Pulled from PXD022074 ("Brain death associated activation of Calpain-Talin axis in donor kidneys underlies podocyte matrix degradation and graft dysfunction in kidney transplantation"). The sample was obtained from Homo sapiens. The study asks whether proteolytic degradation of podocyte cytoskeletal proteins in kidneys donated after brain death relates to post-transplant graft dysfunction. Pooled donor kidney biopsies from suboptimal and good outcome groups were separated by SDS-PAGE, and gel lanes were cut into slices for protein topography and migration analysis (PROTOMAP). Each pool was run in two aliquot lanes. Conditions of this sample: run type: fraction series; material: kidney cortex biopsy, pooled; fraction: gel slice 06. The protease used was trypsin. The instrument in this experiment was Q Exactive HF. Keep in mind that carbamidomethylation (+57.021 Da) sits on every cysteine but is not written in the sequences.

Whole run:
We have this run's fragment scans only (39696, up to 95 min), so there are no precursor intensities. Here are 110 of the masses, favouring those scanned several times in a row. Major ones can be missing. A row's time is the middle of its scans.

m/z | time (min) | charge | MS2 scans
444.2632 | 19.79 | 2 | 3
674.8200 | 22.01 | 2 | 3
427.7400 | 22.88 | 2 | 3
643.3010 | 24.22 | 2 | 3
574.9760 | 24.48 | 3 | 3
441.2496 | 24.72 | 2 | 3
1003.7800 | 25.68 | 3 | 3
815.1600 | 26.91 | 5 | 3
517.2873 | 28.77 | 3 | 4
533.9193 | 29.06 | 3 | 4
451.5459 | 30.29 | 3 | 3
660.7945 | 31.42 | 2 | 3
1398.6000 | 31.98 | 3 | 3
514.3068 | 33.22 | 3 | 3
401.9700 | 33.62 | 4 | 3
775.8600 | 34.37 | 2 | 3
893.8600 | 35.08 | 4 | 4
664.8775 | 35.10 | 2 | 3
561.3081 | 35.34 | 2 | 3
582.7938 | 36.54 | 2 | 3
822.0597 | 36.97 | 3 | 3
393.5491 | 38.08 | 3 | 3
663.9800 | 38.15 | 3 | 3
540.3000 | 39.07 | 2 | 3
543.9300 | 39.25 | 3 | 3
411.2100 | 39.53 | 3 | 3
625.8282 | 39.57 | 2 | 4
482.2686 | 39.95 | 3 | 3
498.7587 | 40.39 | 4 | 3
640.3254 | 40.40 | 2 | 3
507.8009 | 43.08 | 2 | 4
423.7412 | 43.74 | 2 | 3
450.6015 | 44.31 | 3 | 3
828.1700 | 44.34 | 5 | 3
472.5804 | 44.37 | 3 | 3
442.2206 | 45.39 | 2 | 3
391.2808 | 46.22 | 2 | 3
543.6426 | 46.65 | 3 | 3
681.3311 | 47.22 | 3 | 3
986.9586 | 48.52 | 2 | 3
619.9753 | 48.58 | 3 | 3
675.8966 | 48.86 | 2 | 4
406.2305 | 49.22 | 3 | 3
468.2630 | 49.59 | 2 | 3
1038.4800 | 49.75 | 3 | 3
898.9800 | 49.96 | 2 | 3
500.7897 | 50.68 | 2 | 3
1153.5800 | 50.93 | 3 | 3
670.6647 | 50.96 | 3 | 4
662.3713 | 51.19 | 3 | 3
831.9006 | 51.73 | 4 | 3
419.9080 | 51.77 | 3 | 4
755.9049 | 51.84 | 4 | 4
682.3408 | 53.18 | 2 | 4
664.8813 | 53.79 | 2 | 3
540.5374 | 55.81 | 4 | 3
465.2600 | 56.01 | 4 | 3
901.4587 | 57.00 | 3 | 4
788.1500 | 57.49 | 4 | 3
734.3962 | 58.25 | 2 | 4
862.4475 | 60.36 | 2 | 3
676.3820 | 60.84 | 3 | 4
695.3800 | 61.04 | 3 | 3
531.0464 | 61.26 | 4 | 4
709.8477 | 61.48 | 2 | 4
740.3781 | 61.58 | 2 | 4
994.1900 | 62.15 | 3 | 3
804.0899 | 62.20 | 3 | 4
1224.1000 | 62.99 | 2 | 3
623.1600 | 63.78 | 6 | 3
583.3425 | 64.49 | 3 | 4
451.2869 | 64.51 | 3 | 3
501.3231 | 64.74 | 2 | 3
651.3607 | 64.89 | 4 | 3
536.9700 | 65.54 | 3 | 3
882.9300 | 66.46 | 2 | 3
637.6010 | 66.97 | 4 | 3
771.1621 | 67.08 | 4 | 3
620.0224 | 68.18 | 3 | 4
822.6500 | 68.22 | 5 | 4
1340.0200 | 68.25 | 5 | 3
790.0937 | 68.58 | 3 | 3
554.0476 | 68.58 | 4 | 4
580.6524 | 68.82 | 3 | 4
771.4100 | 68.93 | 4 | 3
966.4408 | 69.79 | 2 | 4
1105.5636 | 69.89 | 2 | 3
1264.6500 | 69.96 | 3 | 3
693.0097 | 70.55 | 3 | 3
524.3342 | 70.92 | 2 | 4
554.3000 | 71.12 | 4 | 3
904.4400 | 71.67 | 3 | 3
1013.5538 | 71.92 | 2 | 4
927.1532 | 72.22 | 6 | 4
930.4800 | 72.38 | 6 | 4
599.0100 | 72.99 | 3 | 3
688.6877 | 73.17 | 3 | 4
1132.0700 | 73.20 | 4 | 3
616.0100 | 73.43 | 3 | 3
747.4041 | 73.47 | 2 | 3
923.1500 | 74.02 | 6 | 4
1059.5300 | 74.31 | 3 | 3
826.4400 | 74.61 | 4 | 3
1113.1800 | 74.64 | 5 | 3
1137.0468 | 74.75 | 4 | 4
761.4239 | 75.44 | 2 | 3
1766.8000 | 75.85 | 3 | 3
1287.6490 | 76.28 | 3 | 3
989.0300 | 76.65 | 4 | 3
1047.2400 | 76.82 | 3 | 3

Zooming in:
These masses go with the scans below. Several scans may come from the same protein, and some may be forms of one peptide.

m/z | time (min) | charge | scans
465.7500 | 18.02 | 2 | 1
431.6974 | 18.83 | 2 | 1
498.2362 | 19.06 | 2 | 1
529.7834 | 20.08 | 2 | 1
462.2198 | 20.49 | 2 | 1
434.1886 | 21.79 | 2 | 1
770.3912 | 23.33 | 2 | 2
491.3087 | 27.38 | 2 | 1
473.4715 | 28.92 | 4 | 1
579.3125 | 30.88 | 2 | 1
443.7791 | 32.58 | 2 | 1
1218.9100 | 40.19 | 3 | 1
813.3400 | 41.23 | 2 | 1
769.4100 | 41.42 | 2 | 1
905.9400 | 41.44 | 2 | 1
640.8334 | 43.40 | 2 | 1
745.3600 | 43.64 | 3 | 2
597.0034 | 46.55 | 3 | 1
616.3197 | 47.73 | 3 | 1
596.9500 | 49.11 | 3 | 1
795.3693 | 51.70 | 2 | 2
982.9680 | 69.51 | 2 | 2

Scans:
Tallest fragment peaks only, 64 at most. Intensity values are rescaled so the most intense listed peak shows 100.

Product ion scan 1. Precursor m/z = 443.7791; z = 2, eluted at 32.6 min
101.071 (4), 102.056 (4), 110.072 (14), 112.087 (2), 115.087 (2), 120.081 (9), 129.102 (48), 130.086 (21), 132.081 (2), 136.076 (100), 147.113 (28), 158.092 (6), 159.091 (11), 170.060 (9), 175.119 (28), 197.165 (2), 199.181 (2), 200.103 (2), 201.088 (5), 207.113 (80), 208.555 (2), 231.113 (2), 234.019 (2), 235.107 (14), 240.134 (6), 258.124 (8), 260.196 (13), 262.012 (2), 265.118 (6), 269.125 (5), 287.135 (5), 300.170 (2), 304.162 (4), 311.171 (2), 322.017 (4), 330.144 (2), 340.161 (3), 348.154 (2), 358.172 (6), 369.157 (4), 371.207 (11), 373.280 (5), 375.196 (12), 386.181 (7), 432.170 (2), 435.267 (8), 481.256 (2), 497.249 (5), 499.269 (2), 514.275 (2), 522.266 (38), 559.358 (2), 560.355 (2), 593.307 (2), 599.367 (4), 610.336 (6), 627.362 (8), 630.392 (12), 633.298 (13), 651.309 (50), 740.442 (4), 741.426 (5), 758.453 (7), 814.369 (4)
Best candidate: KQAWLIK
Probability correct: 99%
Other possibilities: n/a
From: Solute carrier family 12 member 1 (SLC12A1, Q13621)
Peaks accounted for: 101.071 immonium Q, 129.102 y1-18, 130.086 y1-17, 147.113 y1, 159.091 immonium W, 240.134 b2-17, 260.196 y2, 311.171 b3-17, 371.207 internal-AWL, 373.280 y3, 386.181 internal-QAW, 435.267 precursor-17(2+), 497.249 b4-17, 514.275 b4, 559.358 y4, 599.367 a5, 610.336 b5-17, 627.362 b5, 630.392 y5, 740.442 b6, 741.426 y6-17, 758.453 y6

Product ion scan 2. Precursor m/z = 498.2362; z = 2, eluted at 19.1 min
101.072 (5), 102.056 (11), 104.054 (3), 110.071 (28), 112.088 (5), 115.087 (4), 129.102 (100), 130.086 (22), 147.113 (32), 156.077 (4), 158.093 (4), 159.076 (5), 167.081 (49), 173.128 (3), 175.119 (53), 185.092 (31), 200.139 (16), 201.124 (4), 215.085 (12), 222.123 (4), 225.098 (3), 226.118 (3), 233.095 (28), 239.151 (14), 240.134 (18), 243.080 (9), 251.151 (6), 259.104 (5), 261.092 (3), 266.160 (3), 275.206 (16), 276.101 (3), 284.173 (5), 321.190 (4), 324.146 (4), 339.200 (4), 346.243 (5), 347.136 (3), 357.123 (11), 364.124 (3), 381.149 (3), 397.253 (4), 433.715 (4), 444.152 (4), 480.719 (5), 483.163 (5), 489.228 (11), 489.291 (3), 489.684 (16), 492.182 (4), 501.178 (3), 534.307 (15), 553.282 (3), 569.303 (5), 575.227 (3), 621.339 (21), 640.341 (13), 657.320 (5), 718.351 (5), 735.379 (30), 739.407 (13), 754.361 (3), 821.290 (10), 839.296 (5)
Best candidate: EMNSGMAKK
Probability correct: 99%
Other possibilities: n/a
From: Solute carrier family 12 member 1 (SLC12A1, Q13621)
Peaks accounted for: 102.056 a1, 104.054 immonium M, 129.102 y1-18, 130.086 y1-17, 147.113 y1, 233.095 a2, 239.151 y4(2+), 243.080 b2-18, 259.104 internal-NSG, 261.092 b2, 275.206 y2, 276.101 internal-SGM, 346.243 y3, 347.136 a3, 357.123 b3-18, 433.715 y8(2+), 444.152 b4-18, 489.228 precursor-18(2+), 501.178 b5-18, 534.307 y5, 621.339 y6, 718.351 y7-17, 735.379 y7
Apparently also in the isolation window: QKVAGDLHK/2 at m/z 498.29, with 284.173 y2, 397.253 y3, 569.303 y5, 640.341 y6, 739.407 y7

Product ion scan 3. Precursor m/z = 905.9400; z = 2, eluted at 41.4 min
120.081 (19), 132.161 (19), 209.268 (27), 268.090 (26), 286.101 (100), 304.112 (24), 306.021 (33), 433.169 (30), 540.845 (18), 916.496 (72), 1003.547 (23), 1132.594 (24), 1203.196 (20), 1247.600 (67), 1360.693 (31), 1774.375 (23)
Best candidate: DSTFLDESPSESAGLKK
Probability correct: 90%
Other possibilities: n/a
From: Proton-coupled amino acid transporter 2 (SLC36A2, Q495M3)
Peaks accounted for: 120.081 immonium F, 286.101 b3-18, 304.112 b3, 433.169 b4-18, 916.496 y9, 1003.547 y10, 1132.594 y11, 1247.600 y12, 1360.693 y13

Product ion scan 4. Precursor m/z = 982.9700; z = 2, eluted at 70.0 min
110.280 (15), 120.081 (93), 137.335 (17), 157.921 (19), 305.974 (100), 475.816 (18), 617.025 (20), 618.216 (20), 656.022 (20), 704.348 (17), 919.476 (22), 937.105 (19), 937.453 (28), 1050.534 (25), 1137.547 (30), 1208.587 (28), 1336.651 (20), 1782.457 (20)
Best candidate: GFFNYQASIFAENFGPR
Probability correct: 90%
Other possibilities: n/a
From: Solute carrier family 12 member 1 (SLC12A1, Q13621)
Peaks accounted for: 120.081 immonium F, 937.453 y8, 1050.534 y9, 1137.547 y10, 1208.587 y11, 1336.651 y12

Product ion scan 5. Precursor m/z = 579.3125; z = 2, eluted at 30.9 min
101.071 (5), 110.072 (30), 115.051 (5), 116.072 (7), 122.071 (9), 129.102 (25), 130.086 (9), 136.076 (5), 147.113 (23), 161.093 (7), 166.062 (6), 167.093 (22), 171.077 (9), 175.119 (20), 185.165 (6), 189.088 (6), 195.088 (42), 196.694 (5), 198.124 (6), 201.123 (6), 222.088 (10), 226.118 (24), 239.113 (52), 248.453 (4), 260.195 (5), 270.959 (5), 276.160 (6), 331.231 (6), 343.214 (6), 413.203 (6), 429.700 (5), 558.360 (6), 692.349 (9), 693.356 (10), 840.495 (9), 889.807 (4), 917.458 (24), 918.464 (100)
Best candidate: STEGPQGAVAIK
Probability correct: 90%
Other possibilities: n/a
From: Proton-coupled amino acid transporter 2 (SLC36A2, Q495M3)
Peaks accounted for: 101.071 immonium Q, 129.102 y1-18, 130.086 y1-17, 147.113 y1, 161.093 a2, 171.077 b2-18, 189.088 b2, 260.195 y2, 331.231 y3, 558.360 y6, 840.495 y9

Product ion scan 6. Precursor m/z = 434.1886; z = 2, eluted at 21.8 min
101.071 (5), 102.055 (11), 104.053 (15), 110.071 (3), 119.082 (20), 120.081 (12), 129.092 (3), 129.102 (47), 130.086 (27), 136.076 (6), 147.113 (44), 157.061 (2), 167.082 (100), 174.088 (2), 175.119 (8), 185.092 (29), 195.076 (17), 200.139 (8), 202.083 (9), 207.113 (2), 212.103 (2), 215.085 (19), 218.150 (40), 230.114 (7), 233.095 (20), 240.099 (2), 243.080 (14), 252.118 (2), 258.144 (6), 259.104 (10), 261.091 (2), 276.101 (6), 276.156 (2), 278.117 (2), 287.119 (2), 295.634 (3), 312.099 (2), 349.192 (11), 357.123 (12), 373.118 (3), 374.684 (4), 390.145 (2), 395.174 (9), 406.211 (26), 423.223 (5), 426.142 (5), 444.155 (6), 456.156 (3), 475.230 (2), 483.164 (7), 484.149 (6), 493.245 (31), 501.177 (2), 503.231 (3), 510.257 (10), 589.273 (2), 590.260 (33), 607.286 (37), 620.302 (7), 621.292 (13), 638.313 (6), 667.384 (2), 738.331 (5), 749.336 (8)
Relative to scan 2, the neutral mass is about 128.10 Da lighter. Recurring here: that scan's b2 and y1. Shifted by that mass: scan 2's y3 to 218.150 (y2 here), y5 to 406.211 (y4 here), y6 to 493.245 (y5 here), y7 to 607.286 (y6 here).
Best candidate: EMNSGMAK
Probability correct: 99%
Other possibilities: n/a
From: Solute carrier family 12 member 1 (SLC12A1, Q13621)
Peaks accounted for: 102.055 a1, 104.053 immonium M, 129.102 y1-18, 130.086 y1-17, 147.113 y1, 174.088 internal-NS-28, 200.139 y2-18, 202.083 internal-NS, 218.150 y2, 233.095 a2, 243.080 b2-18, 259.104 internal-NSG, 261.091 b2, 276.101 internal-SGM, 295.634 y6-17(2+), 349.192 y3, 357.123 b3-18, 390.145 internal-MNSG, 406.211 y4, 444.155 b4-18, 475.230 y5-18, 493.245 y5, 501.177 b5-18, 589.273 y6-18, 590.260 y6-17, 607.286 y6, 738.331 y7

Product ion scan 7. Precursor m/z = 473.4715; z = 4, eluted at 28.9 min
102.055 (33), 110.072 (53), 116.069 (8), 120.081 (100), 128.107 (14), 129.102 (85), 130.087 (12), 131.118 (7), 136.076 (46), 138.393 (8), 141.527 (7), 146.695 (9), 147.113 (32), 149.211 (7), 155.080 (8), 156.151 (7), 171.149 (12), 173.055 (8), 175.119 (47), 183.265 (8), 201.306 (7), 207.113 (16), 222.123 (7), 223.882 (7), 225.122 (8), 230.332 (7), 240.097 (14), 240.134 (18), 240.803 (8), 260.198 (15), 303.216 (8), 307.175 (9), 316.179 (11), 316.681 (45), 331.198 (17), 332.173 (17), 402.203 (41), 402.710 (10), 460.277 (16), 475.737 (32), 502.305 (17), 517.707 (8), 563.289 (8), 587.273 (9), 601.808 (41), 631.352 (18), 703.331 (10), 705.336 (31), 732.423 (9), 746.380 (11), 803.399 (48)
Best candidate: PPHYEETSFGDEAQKR
Probability correct: 99%
Other possibilities: n/a
From: Solute carrier family 12 member 1 (SLC12A1, Q13621)
Peaks accounted for: 102.055 immonium E, 110.072 immonium H, 120.081 immonium F, 136.076 immonium Y, 173.055 internal-GD, 175.119 y1, 303.216 y2, 307.175 y5-18(2+), 316.179 y5(2+), 332.173 b3, 402.203 y7(2+), 475.737 y8(2+), 502.305 y4, 631.352 y5, 746.380 y6, 803.399 y7

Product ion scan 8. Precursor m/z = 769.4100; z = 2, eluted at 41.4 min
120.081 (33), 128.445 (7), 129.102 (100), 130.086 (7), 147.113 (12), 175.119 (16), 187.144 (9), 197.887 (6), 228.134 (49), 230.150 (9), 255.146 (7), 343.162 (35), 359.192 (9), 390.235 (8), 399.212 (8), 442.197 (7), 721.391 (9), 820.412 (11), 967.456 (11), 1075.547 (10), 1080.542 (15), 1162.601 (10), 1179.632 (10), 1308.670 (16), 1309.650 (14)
Best candidate: TKEVIFSVEDGSVK
Probability correct: 99%
Other possibilities: n/a
From: Echinoderm microtubule-associated protein-like 2 (EML2, O95834)
Peaks accounted for: 120.081 immonium F, 129.102 y1-18, 130.086 y1-17, 147.113 y1, 230.150 b2, 359.192 b3, 390.235 y4, 820.412 y8, 1162.601 y11-17, 1179.632 y11, 1308.670 y12

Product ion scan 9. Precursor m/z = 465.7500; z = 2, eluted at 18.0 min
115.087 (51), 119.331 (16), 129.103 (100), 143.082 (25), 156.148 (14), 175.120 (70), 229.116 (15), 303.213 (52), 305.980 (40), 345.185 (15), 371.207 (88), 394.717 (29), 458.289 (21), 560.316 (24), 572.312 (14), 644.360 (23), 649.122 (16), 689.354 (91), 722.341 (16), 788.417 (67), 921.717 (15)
Best candidate: AAVEQEKR
Probability correct: 90%
Other possibilities: n/a
From: Early endosome antigen 1 (EEA1, Q15075)
Peaks accounted for: 115.087 a2, 143.082 b2, 175.120 y1, 303.213 y2, 345.185 y5(2+), 394.717 y6(2+), 560.316 y4, 689.354 y5, 788.417 y6

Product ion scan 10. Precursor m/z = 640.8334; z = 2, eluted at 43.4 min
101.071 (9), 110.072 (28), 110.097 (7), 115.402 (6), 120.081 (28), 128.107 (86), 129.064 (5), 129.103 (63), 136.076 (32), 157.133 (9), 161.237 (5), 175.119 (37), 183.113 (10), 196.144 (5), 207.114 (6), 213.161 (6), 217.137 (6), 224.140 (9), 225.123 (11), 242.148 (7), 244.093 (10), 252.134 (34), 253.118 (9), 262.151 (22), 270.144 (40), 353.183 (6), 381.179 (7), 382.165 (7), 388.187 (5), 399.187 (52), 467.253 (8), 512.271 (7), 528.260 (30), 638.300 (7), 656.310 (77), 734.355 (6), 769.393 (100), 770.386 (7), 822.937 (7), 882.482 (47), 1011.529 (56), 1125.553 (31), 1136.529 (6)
Best candidate: [Acetyl]-LNELLQEHSR
Probability correct: 70%
Other possibilities: n/a
From: Solute carrier family 12 member 1 (SLC12A1, Q13621), if the peptide is right
Peaks accounted for: 101.071 immonium Q, 110.072 immonium H, 128.107 a1, 175.119 y1, 242.148 a2, 244.093 internal-NE, 252.134 b2-18, 253.118 b2-17, 262.151 y2, 270.144 b2, 381.179 b3-18, 382.165 b3-17, 399.187 b3, 512.271 b4, 638.300 y5-18, 656.310 y5, 769.393 y6, 882.482 y7, 1011.529 y8, 1125.553 y9

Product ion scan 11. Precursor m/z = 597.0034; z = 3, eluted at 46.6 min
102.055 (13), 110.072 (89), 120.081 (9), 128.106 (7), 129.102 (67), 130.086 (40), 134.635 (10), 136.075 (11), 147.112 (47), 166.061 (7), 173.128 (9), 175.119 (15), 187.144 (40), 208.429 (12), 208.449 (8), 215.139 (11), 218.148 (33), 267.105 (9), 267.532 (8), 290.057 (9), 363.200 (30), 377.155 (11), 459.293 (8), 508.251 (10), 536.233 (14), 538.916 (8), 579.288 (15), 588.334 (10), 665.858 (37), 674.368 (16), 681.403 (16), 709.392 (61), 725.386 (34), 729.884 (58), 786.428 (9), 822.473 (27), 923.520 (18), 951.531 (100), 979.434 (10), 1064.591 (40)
Best candidate: [Acetyl]-VNRPSLLEIHEQLAK
Probability correct: 65%
Other possibilities: n/a
From: Solute carrier family 12 member 1 (SLC12A1, Q13621), if the peptide is right
Peaks accounted for: 102.055 immonium E, 110.072 immonium H, 129.102 y1-18, 130.086 y1-17, 147.112 y1, 218.148 y2, 363.200 y6(2+), 459.293 y4, 508.251 internal-IHEQ, 579.288 b5-17, 588.334 y5, 665.858 b11(2+), 681.403 a6, 709.392 b6, 725.386 y6, 729.884 b12(2+), 786.428 b13(2+), 822.473 b7, 951.531 b8, 1064.591 b9

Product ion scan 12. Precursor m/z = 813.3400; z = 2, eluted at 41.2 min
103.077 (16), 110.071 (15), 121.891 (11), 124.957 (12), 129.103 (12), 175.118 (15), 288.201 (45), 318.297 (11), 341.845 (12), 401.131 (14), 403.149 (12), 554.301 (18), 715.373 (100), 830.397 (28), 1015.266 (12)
Best candidate: ESDSMM[Oxidation]VDPTNDIR
Probability correct: 65%
Other possibilities: ESDSM[Oxidation]MVDPTNDIR [20%]
From: Solute carrier family 12 member 1 (SLC12A1, Q13621)
Fragments explained for the leading candidate: 175.118 y1, 288.201 y2, 401.131 b4-18, 715.373 y6, 830.397 y7

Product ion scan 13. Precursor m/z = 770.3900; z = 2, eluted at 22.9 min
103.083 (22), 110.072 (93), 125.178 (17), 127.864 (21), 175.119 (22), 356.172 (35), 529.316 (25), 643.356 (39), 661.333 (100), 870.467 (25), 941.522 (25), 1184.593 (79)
Best candidate: AFHNEAQVNPERK
Probability correct: 99%
Other possibilities: n/a
From: T-complex protein 1 subunit alpha (TCP1, P17987)
Peaks accounted for: 110.072 immonium H, 356.172 b3, 529.316 y4, 643.356 y5, 661.333 y11(2+), 870.467 y7, 941.522 y8, 1184.593 y10

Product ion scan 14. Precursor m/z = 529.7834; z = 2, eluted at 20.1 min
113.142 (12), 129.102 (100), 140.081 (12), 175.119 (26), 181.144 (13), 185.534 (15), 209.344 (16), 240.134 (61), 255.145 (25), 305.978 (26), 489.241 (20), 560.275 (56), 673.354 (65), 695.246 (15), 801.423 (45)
Best candidate: KEQQLQER
Probability correct: 90%
Other possibilities: EKQLAAENR [5%]
From: Early endosome antigen 1 (EEA1, Q15075)
Fragments explained for the leading candidate: 175.119 y1, 240.134 b2-18, 673.354 y5, 801.423 y6

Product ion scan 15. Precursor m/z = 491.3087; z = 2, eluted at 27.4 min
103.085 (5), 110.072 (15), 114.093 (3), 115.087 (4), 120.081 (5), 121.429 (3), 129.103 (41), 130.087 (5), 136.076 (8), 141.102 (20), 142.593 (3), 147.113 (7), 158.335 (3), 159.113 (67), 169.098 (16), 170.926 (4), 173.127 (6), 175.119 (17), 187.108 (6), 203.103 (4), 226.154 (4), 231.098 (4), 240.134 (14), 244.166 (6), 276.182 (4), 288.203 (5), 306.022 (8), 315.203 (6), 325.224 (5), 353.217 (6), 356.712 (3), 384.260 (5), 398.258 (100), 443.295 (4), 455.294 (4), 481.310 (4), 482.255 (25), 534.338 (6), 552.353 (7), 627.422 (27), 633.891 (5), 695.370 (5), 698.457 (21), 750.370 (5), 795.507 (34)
Best candidate: SVPAALKAPK
Probability correct: 99%
Other possibilities: n/a
From: Fibronectin type-III domain-containing protein 3A (FNDC3A, Q9Y2H6)
Peaks accounted for: 129.103 y1-18, 130.087 y1-17, 147.113 y1, 159.113 a2, 169.098 b2-18, 187.108 b2, 226.154 y2-18, 240.134 internal-PAA, 244.166 y2, 315.203 y3, 353.217 internal-PAAL, 384.260 internal-AALK, 398.258 y8(2+), 443.295 y4, 481.310 internal-PAALK, 552.353 internal-PAALKA, 627.422 y6, 698.457 y7, 795.507 y8

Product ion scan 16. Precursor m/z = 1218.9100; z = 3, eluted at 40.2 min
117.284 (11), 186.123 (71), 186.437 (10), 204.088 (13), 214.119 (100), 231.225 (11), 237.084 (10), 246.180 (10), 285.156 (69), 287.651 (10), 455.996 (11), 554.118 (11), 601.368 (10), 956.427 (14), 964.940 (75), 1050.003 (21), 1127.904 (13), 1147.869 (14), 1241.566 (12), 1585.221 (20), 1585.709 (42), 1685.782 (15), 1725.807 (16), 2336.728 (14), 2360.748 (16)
Best candidate: NVAVTPSSADRVAN[Deamidated]GDGIPGDEQAENKEDDQAGVVK at M+1
Probability correct: 60%
Other possibilities: n/a
From: Solute carrier family 12 member 1 (SLC12A1, Q13621), if the peptide is right
Peaks accounted for: 186.123 a2, 214.119 b2, 246.180 y2, 285.156 b3, 601.368 y6, 956.427 y18-17(2+), 964.940 y18(2+), 1050.003 y20(2+), 1585.221 y31(2+), 1725.807 b18

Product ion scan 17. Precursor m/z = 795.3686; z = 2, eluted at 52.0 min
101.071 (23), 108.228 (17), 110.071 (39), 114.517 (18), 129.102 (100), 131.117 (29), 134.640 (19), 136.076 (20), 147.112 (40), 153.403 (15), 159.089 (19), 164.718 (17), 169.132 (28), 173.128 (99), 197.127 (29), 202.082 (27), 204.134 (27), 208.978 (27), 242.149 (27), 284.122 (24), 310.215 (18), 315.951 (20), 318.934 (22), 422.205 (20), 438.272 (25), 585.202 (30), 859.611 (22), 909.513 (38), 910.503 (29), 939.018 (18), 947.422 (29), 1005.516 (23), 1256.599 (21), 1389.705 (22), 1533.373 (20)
Best candidate: NSDMHLLDLESMGK
Probability correct: 90%
Other possibilities: n/a
From: Rab GTPase-activating protein 1 (RABGAP1, Q9Y3P9)
Peaks accounted for: 110.071 immonium H, 129.102 y1-18, 147.112 y1, 202.082 b2, 204.134 y2, 422.205 y4, 585.202 b5, 1005.516 y9, 1256.599 y11-17

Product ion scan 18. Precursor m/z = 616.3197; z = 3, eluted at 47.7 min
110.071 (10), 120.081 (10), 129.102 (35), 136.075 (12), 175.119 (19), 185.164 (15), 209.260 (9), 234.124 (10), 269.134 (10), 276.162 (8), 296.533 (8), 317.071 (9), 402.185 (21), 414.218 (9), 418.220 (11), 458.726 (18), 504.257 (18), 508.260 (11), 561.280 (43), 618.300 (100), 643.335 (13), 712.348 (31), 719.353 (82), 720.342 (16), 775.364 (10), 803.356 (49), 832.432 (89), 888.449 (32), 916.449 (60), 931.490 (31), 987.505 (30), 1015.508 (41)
Best candidate: NFRPQCIVLTGGPMTR
Probability correct: 99%
Other possibilities: n/a
From: Solute carrier family 12 member 1 (SLC12A1, Q13621)
Peaks accounted for: 120.081 immonium F, 175.119 y1, 234.124 a2, 276.162 y2, 402.185 b6(2+), 418.220 b3, 458.726 b7(2+), 504.257 y4, 508.260 b8(2+), 561.280 y5, 618.300 y6, 643.335 b5, 712.348 b13-17(2+), 719.353 y7, 775.364 a6, 803.356 b6, 832.432 y8, 888.449 a7, 916.449 b7, 931.490 y9, 1015.508 b8

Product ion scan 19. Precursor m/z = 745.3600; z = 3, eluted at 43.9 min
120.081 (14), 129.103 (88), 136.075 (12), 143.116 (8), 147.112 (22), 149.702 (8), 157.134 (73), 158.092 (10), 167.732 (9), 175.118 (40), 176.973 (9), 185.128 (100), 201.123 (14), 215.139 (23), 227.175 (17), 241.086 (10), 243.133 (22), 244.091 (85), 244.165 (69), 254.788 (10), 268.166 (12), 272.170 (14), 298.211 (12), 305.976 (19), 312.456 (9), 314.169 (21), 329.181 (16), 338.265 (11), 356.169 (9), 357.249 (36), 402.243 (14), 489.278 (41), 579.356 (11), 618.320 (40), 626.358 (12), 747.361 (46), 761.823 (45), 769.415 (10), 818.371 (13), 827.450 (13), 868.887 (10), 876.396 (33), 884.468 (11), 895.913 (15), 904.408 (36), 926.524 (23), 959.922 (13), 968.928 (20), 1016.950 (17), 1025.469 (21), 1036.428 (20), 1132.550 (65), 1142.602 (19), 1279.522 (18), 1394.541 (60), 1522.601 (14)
Best candidate: LALEATIKDNECEEESGGIR
Probability correct: 99%
Other possibilities: n/a
From: Solute carrier family 12 member 1 (SLC12A1, Q13621)
Peaks accounted for: 157.134 a2, 158.092 y1-17, 175.118 y1, 185.128 b2, 215.139 internal-TI, 243.133 internal-LE, 244.091 internal-NE, 298.211 b3, 314.169 internal-ALE, 402.243 y4, 489.278 y5, 618.320 y6, 747.361 y7, 761.823 y13(2+), 818.371 y14(2+), 868.887 y15(2+), 876.396 y8, 904.408 y16(2+), 959.922 y17-18(2+), 968.928 y17(2+), 1016.950 y18-17(2+), 1025.469 y18(2+), 1036.428 y9, 1279.522 y11, 1394.541 y12

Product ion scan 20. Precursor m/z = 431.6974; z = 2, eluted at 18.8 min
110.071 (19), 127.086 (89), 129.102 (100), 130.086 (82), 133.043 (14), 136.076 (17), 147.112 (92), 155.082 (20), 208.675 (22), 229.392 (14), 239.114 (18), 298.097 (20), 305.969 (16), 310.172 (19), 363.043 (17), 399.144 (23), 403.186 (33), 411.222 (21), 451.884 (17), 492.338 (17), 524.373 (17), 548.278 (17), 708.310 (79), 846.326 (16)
Best candidate: GPCHTYK
Probability correct: 99%
Other possibilities: n/a
From: Fibronectin type-III domain-containing protein 3A (FNDC3A, Q9Y2H6)
Peaks accounted for: 110.071 immonium H, 127.086 a2, 129.102 y1-18, 130.086 y1-17, 133.043 immonium C(cam), 136.076 immonium Y, 147.112 y1, 155.082 b2, 239.114 internal-HT, 298.097 internal-CH, 310.172 y2, 399.144 internal-CHT, 403.186 y6(2+), 411.222 y3, 548.278 y4, 708.310 y5

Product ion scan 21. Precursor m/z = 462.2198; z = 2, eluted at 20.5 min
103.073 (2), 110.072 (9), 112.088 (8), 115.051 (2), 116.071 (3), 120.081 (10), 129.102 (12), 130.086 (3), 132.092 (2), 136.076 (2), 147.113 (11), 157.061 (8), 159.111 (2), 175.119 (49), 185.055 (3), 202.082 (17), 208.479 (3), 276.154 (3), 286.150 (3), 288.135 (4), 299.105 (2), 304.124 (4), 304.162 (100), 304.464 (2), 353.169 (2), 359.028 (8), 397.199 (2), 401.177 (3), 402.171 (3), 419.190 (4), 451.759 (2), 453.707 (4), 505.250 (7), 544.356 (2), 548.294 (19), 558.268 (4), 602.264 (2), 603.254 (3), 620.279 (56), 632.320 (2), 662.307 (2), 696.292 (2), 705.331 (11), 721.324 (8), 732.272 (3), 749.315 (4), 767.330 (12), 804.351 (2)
Best candidate: SNFRDER
Probability correct: 90%
Other possibilities: n/a
From: Fibronectin type-III domain-containing protein 3A (FNDC3A, Q9Y2H6)
Peaks accounted for: 112.088 immonium R-17, 120.081 immonium F, 175.119 y1, 185.055 b2-17, 202.082 b2, 286.150 y2-18, 304.162 y2, 353.169 y5-17(2+), 401.177 y3-18, 419.190 y3, 453.707 precursor-17(2+), 505.250 b4, 558.268 y4-17, 602.264 b5-18, 603.254 b5-17, 620.279 b5, 705.331 y5-17, 721.324 a6, 749.315 b6

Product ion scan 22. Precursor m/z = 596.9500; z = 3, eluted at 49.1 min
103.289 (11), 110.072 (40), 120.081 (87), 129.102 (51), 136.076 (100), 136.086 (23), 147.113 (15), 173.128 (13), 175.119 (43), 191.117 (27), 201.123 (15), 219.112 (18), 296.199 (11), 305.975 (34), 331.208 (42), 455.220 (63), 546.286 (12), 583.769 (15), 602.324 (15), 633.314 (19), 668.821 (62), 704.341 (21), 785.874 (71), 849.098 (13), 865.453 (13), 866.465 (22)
Best candidate: AFYAAVAADCFRDGVR
Probability correct: 90%
Other possibilities: n/a
From: Solute carrier family 12 member 1 (SLC12A1, Q13621)
Peaks accounted for: 120.081 immonium F, 136.076 immonium Y, 175.119 y1, 191.117 a2, 219.112 b2, 331.208 y3, 455.220 y7(2+), 583.769 y10(2+), 633.314 y11(2+), 668.821 y12(2+), 704.341 y13(2+), 785.874 y14(2+)

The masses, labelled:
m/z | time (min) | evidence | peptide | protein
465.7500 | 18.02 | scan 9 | AAVEQEKR | EEA1
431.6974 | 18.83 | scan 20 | GPCHTYK | FNDC3A
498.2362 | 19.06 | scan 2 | EMNSGMAKK | SLC12A1
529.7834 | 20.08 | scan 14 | KEQQLQER | EEA1
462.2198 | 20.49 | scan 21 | SNFRDER | FNDC3A
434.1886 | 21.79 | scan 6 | EMNSGMAK | SLC12A1
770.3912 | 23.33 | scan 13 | AFHNEAQVNPERK | TCP1
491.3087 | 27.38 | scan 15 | SVPAALKAPK | FNDC3A
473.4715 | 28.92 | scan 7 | PPHYEETSFGDEAQKR | SLC12A1
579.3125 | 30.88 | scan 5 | STEGPQGAVAIK | SLC36A2
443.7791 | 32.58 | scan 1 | KQAWLIK | SLC12A1
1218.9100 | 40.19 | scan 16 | NVAVTPSSADRVAN[Deamidated]GDGIPGDEQAENKEDDQAGVVK at M+1 (uncertain) | SLC12A1, if the peptide is right
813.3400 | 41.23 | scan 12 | ESDSMM[Oxidation]VDPTNDIR (site uncertain) | SLC12A1
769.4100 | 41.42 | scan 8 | TKEVIFSVEDGSVK | EML2
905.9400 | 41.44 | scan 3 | DSTFLDESPSESAGLKK | SLC36A2
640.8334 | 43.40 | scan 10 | [Acetyl]-LNELLQEHSR (uncertain) | SLC12A1, if the peptide is right
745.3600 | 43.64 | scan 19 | LALEATIKDNECEEESGGIR | SLC12A1
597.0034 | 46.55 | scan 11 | [Acetyl]-VNRPSLLEIHEQLAK (uncertain) | SLC12A1, if the peptide is right
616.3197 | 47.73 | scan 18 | NFRPQCIVLTGGPMTR | SLC12A1
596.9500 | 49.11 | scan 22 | AFYAAVAADCFRDGVR | SLC12A1
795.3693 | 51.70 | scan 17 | NSDMHLLDLESMGK | RABGAP1
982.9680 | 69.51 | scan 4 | GFFNYQASIFAENFGPR | SLC12A1

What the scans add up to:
- Scans 1, 2, 4, 6, 7, 12, 18, 19 and 22: 9 peptides of Solute carrier family 12 member 1 (SLC12A1, Q13621). These scans cover residues 42-57, 289-302, 357-373, 679-694, 727-741, 746-761 and 839-858 of its 1099 residues. Scans 10, 11 and 16 may belong here too.
- Scans 3 and 5: 2 peptides of Proton-coupled amino acid transporter 2 (SLC36A2, Q495M3). These scans cover residues 6-17 and 34-50 of its 483 residues.
- Scans 9 and 14: 2 peptides of Early endosome antigen 1 (EEA1, Q15075). These scans cover residues 1094-1101 and 1184-1191 of its 1411 residues.
- Scans 15, 20 and 21: 3 peptides of Fibronectin type-III domain-containing protein 3A (FNDC3A, Q9Y2H6). These scans cover residues 172-178, 1003-1009 and 1045-1054 of its 1198 residues.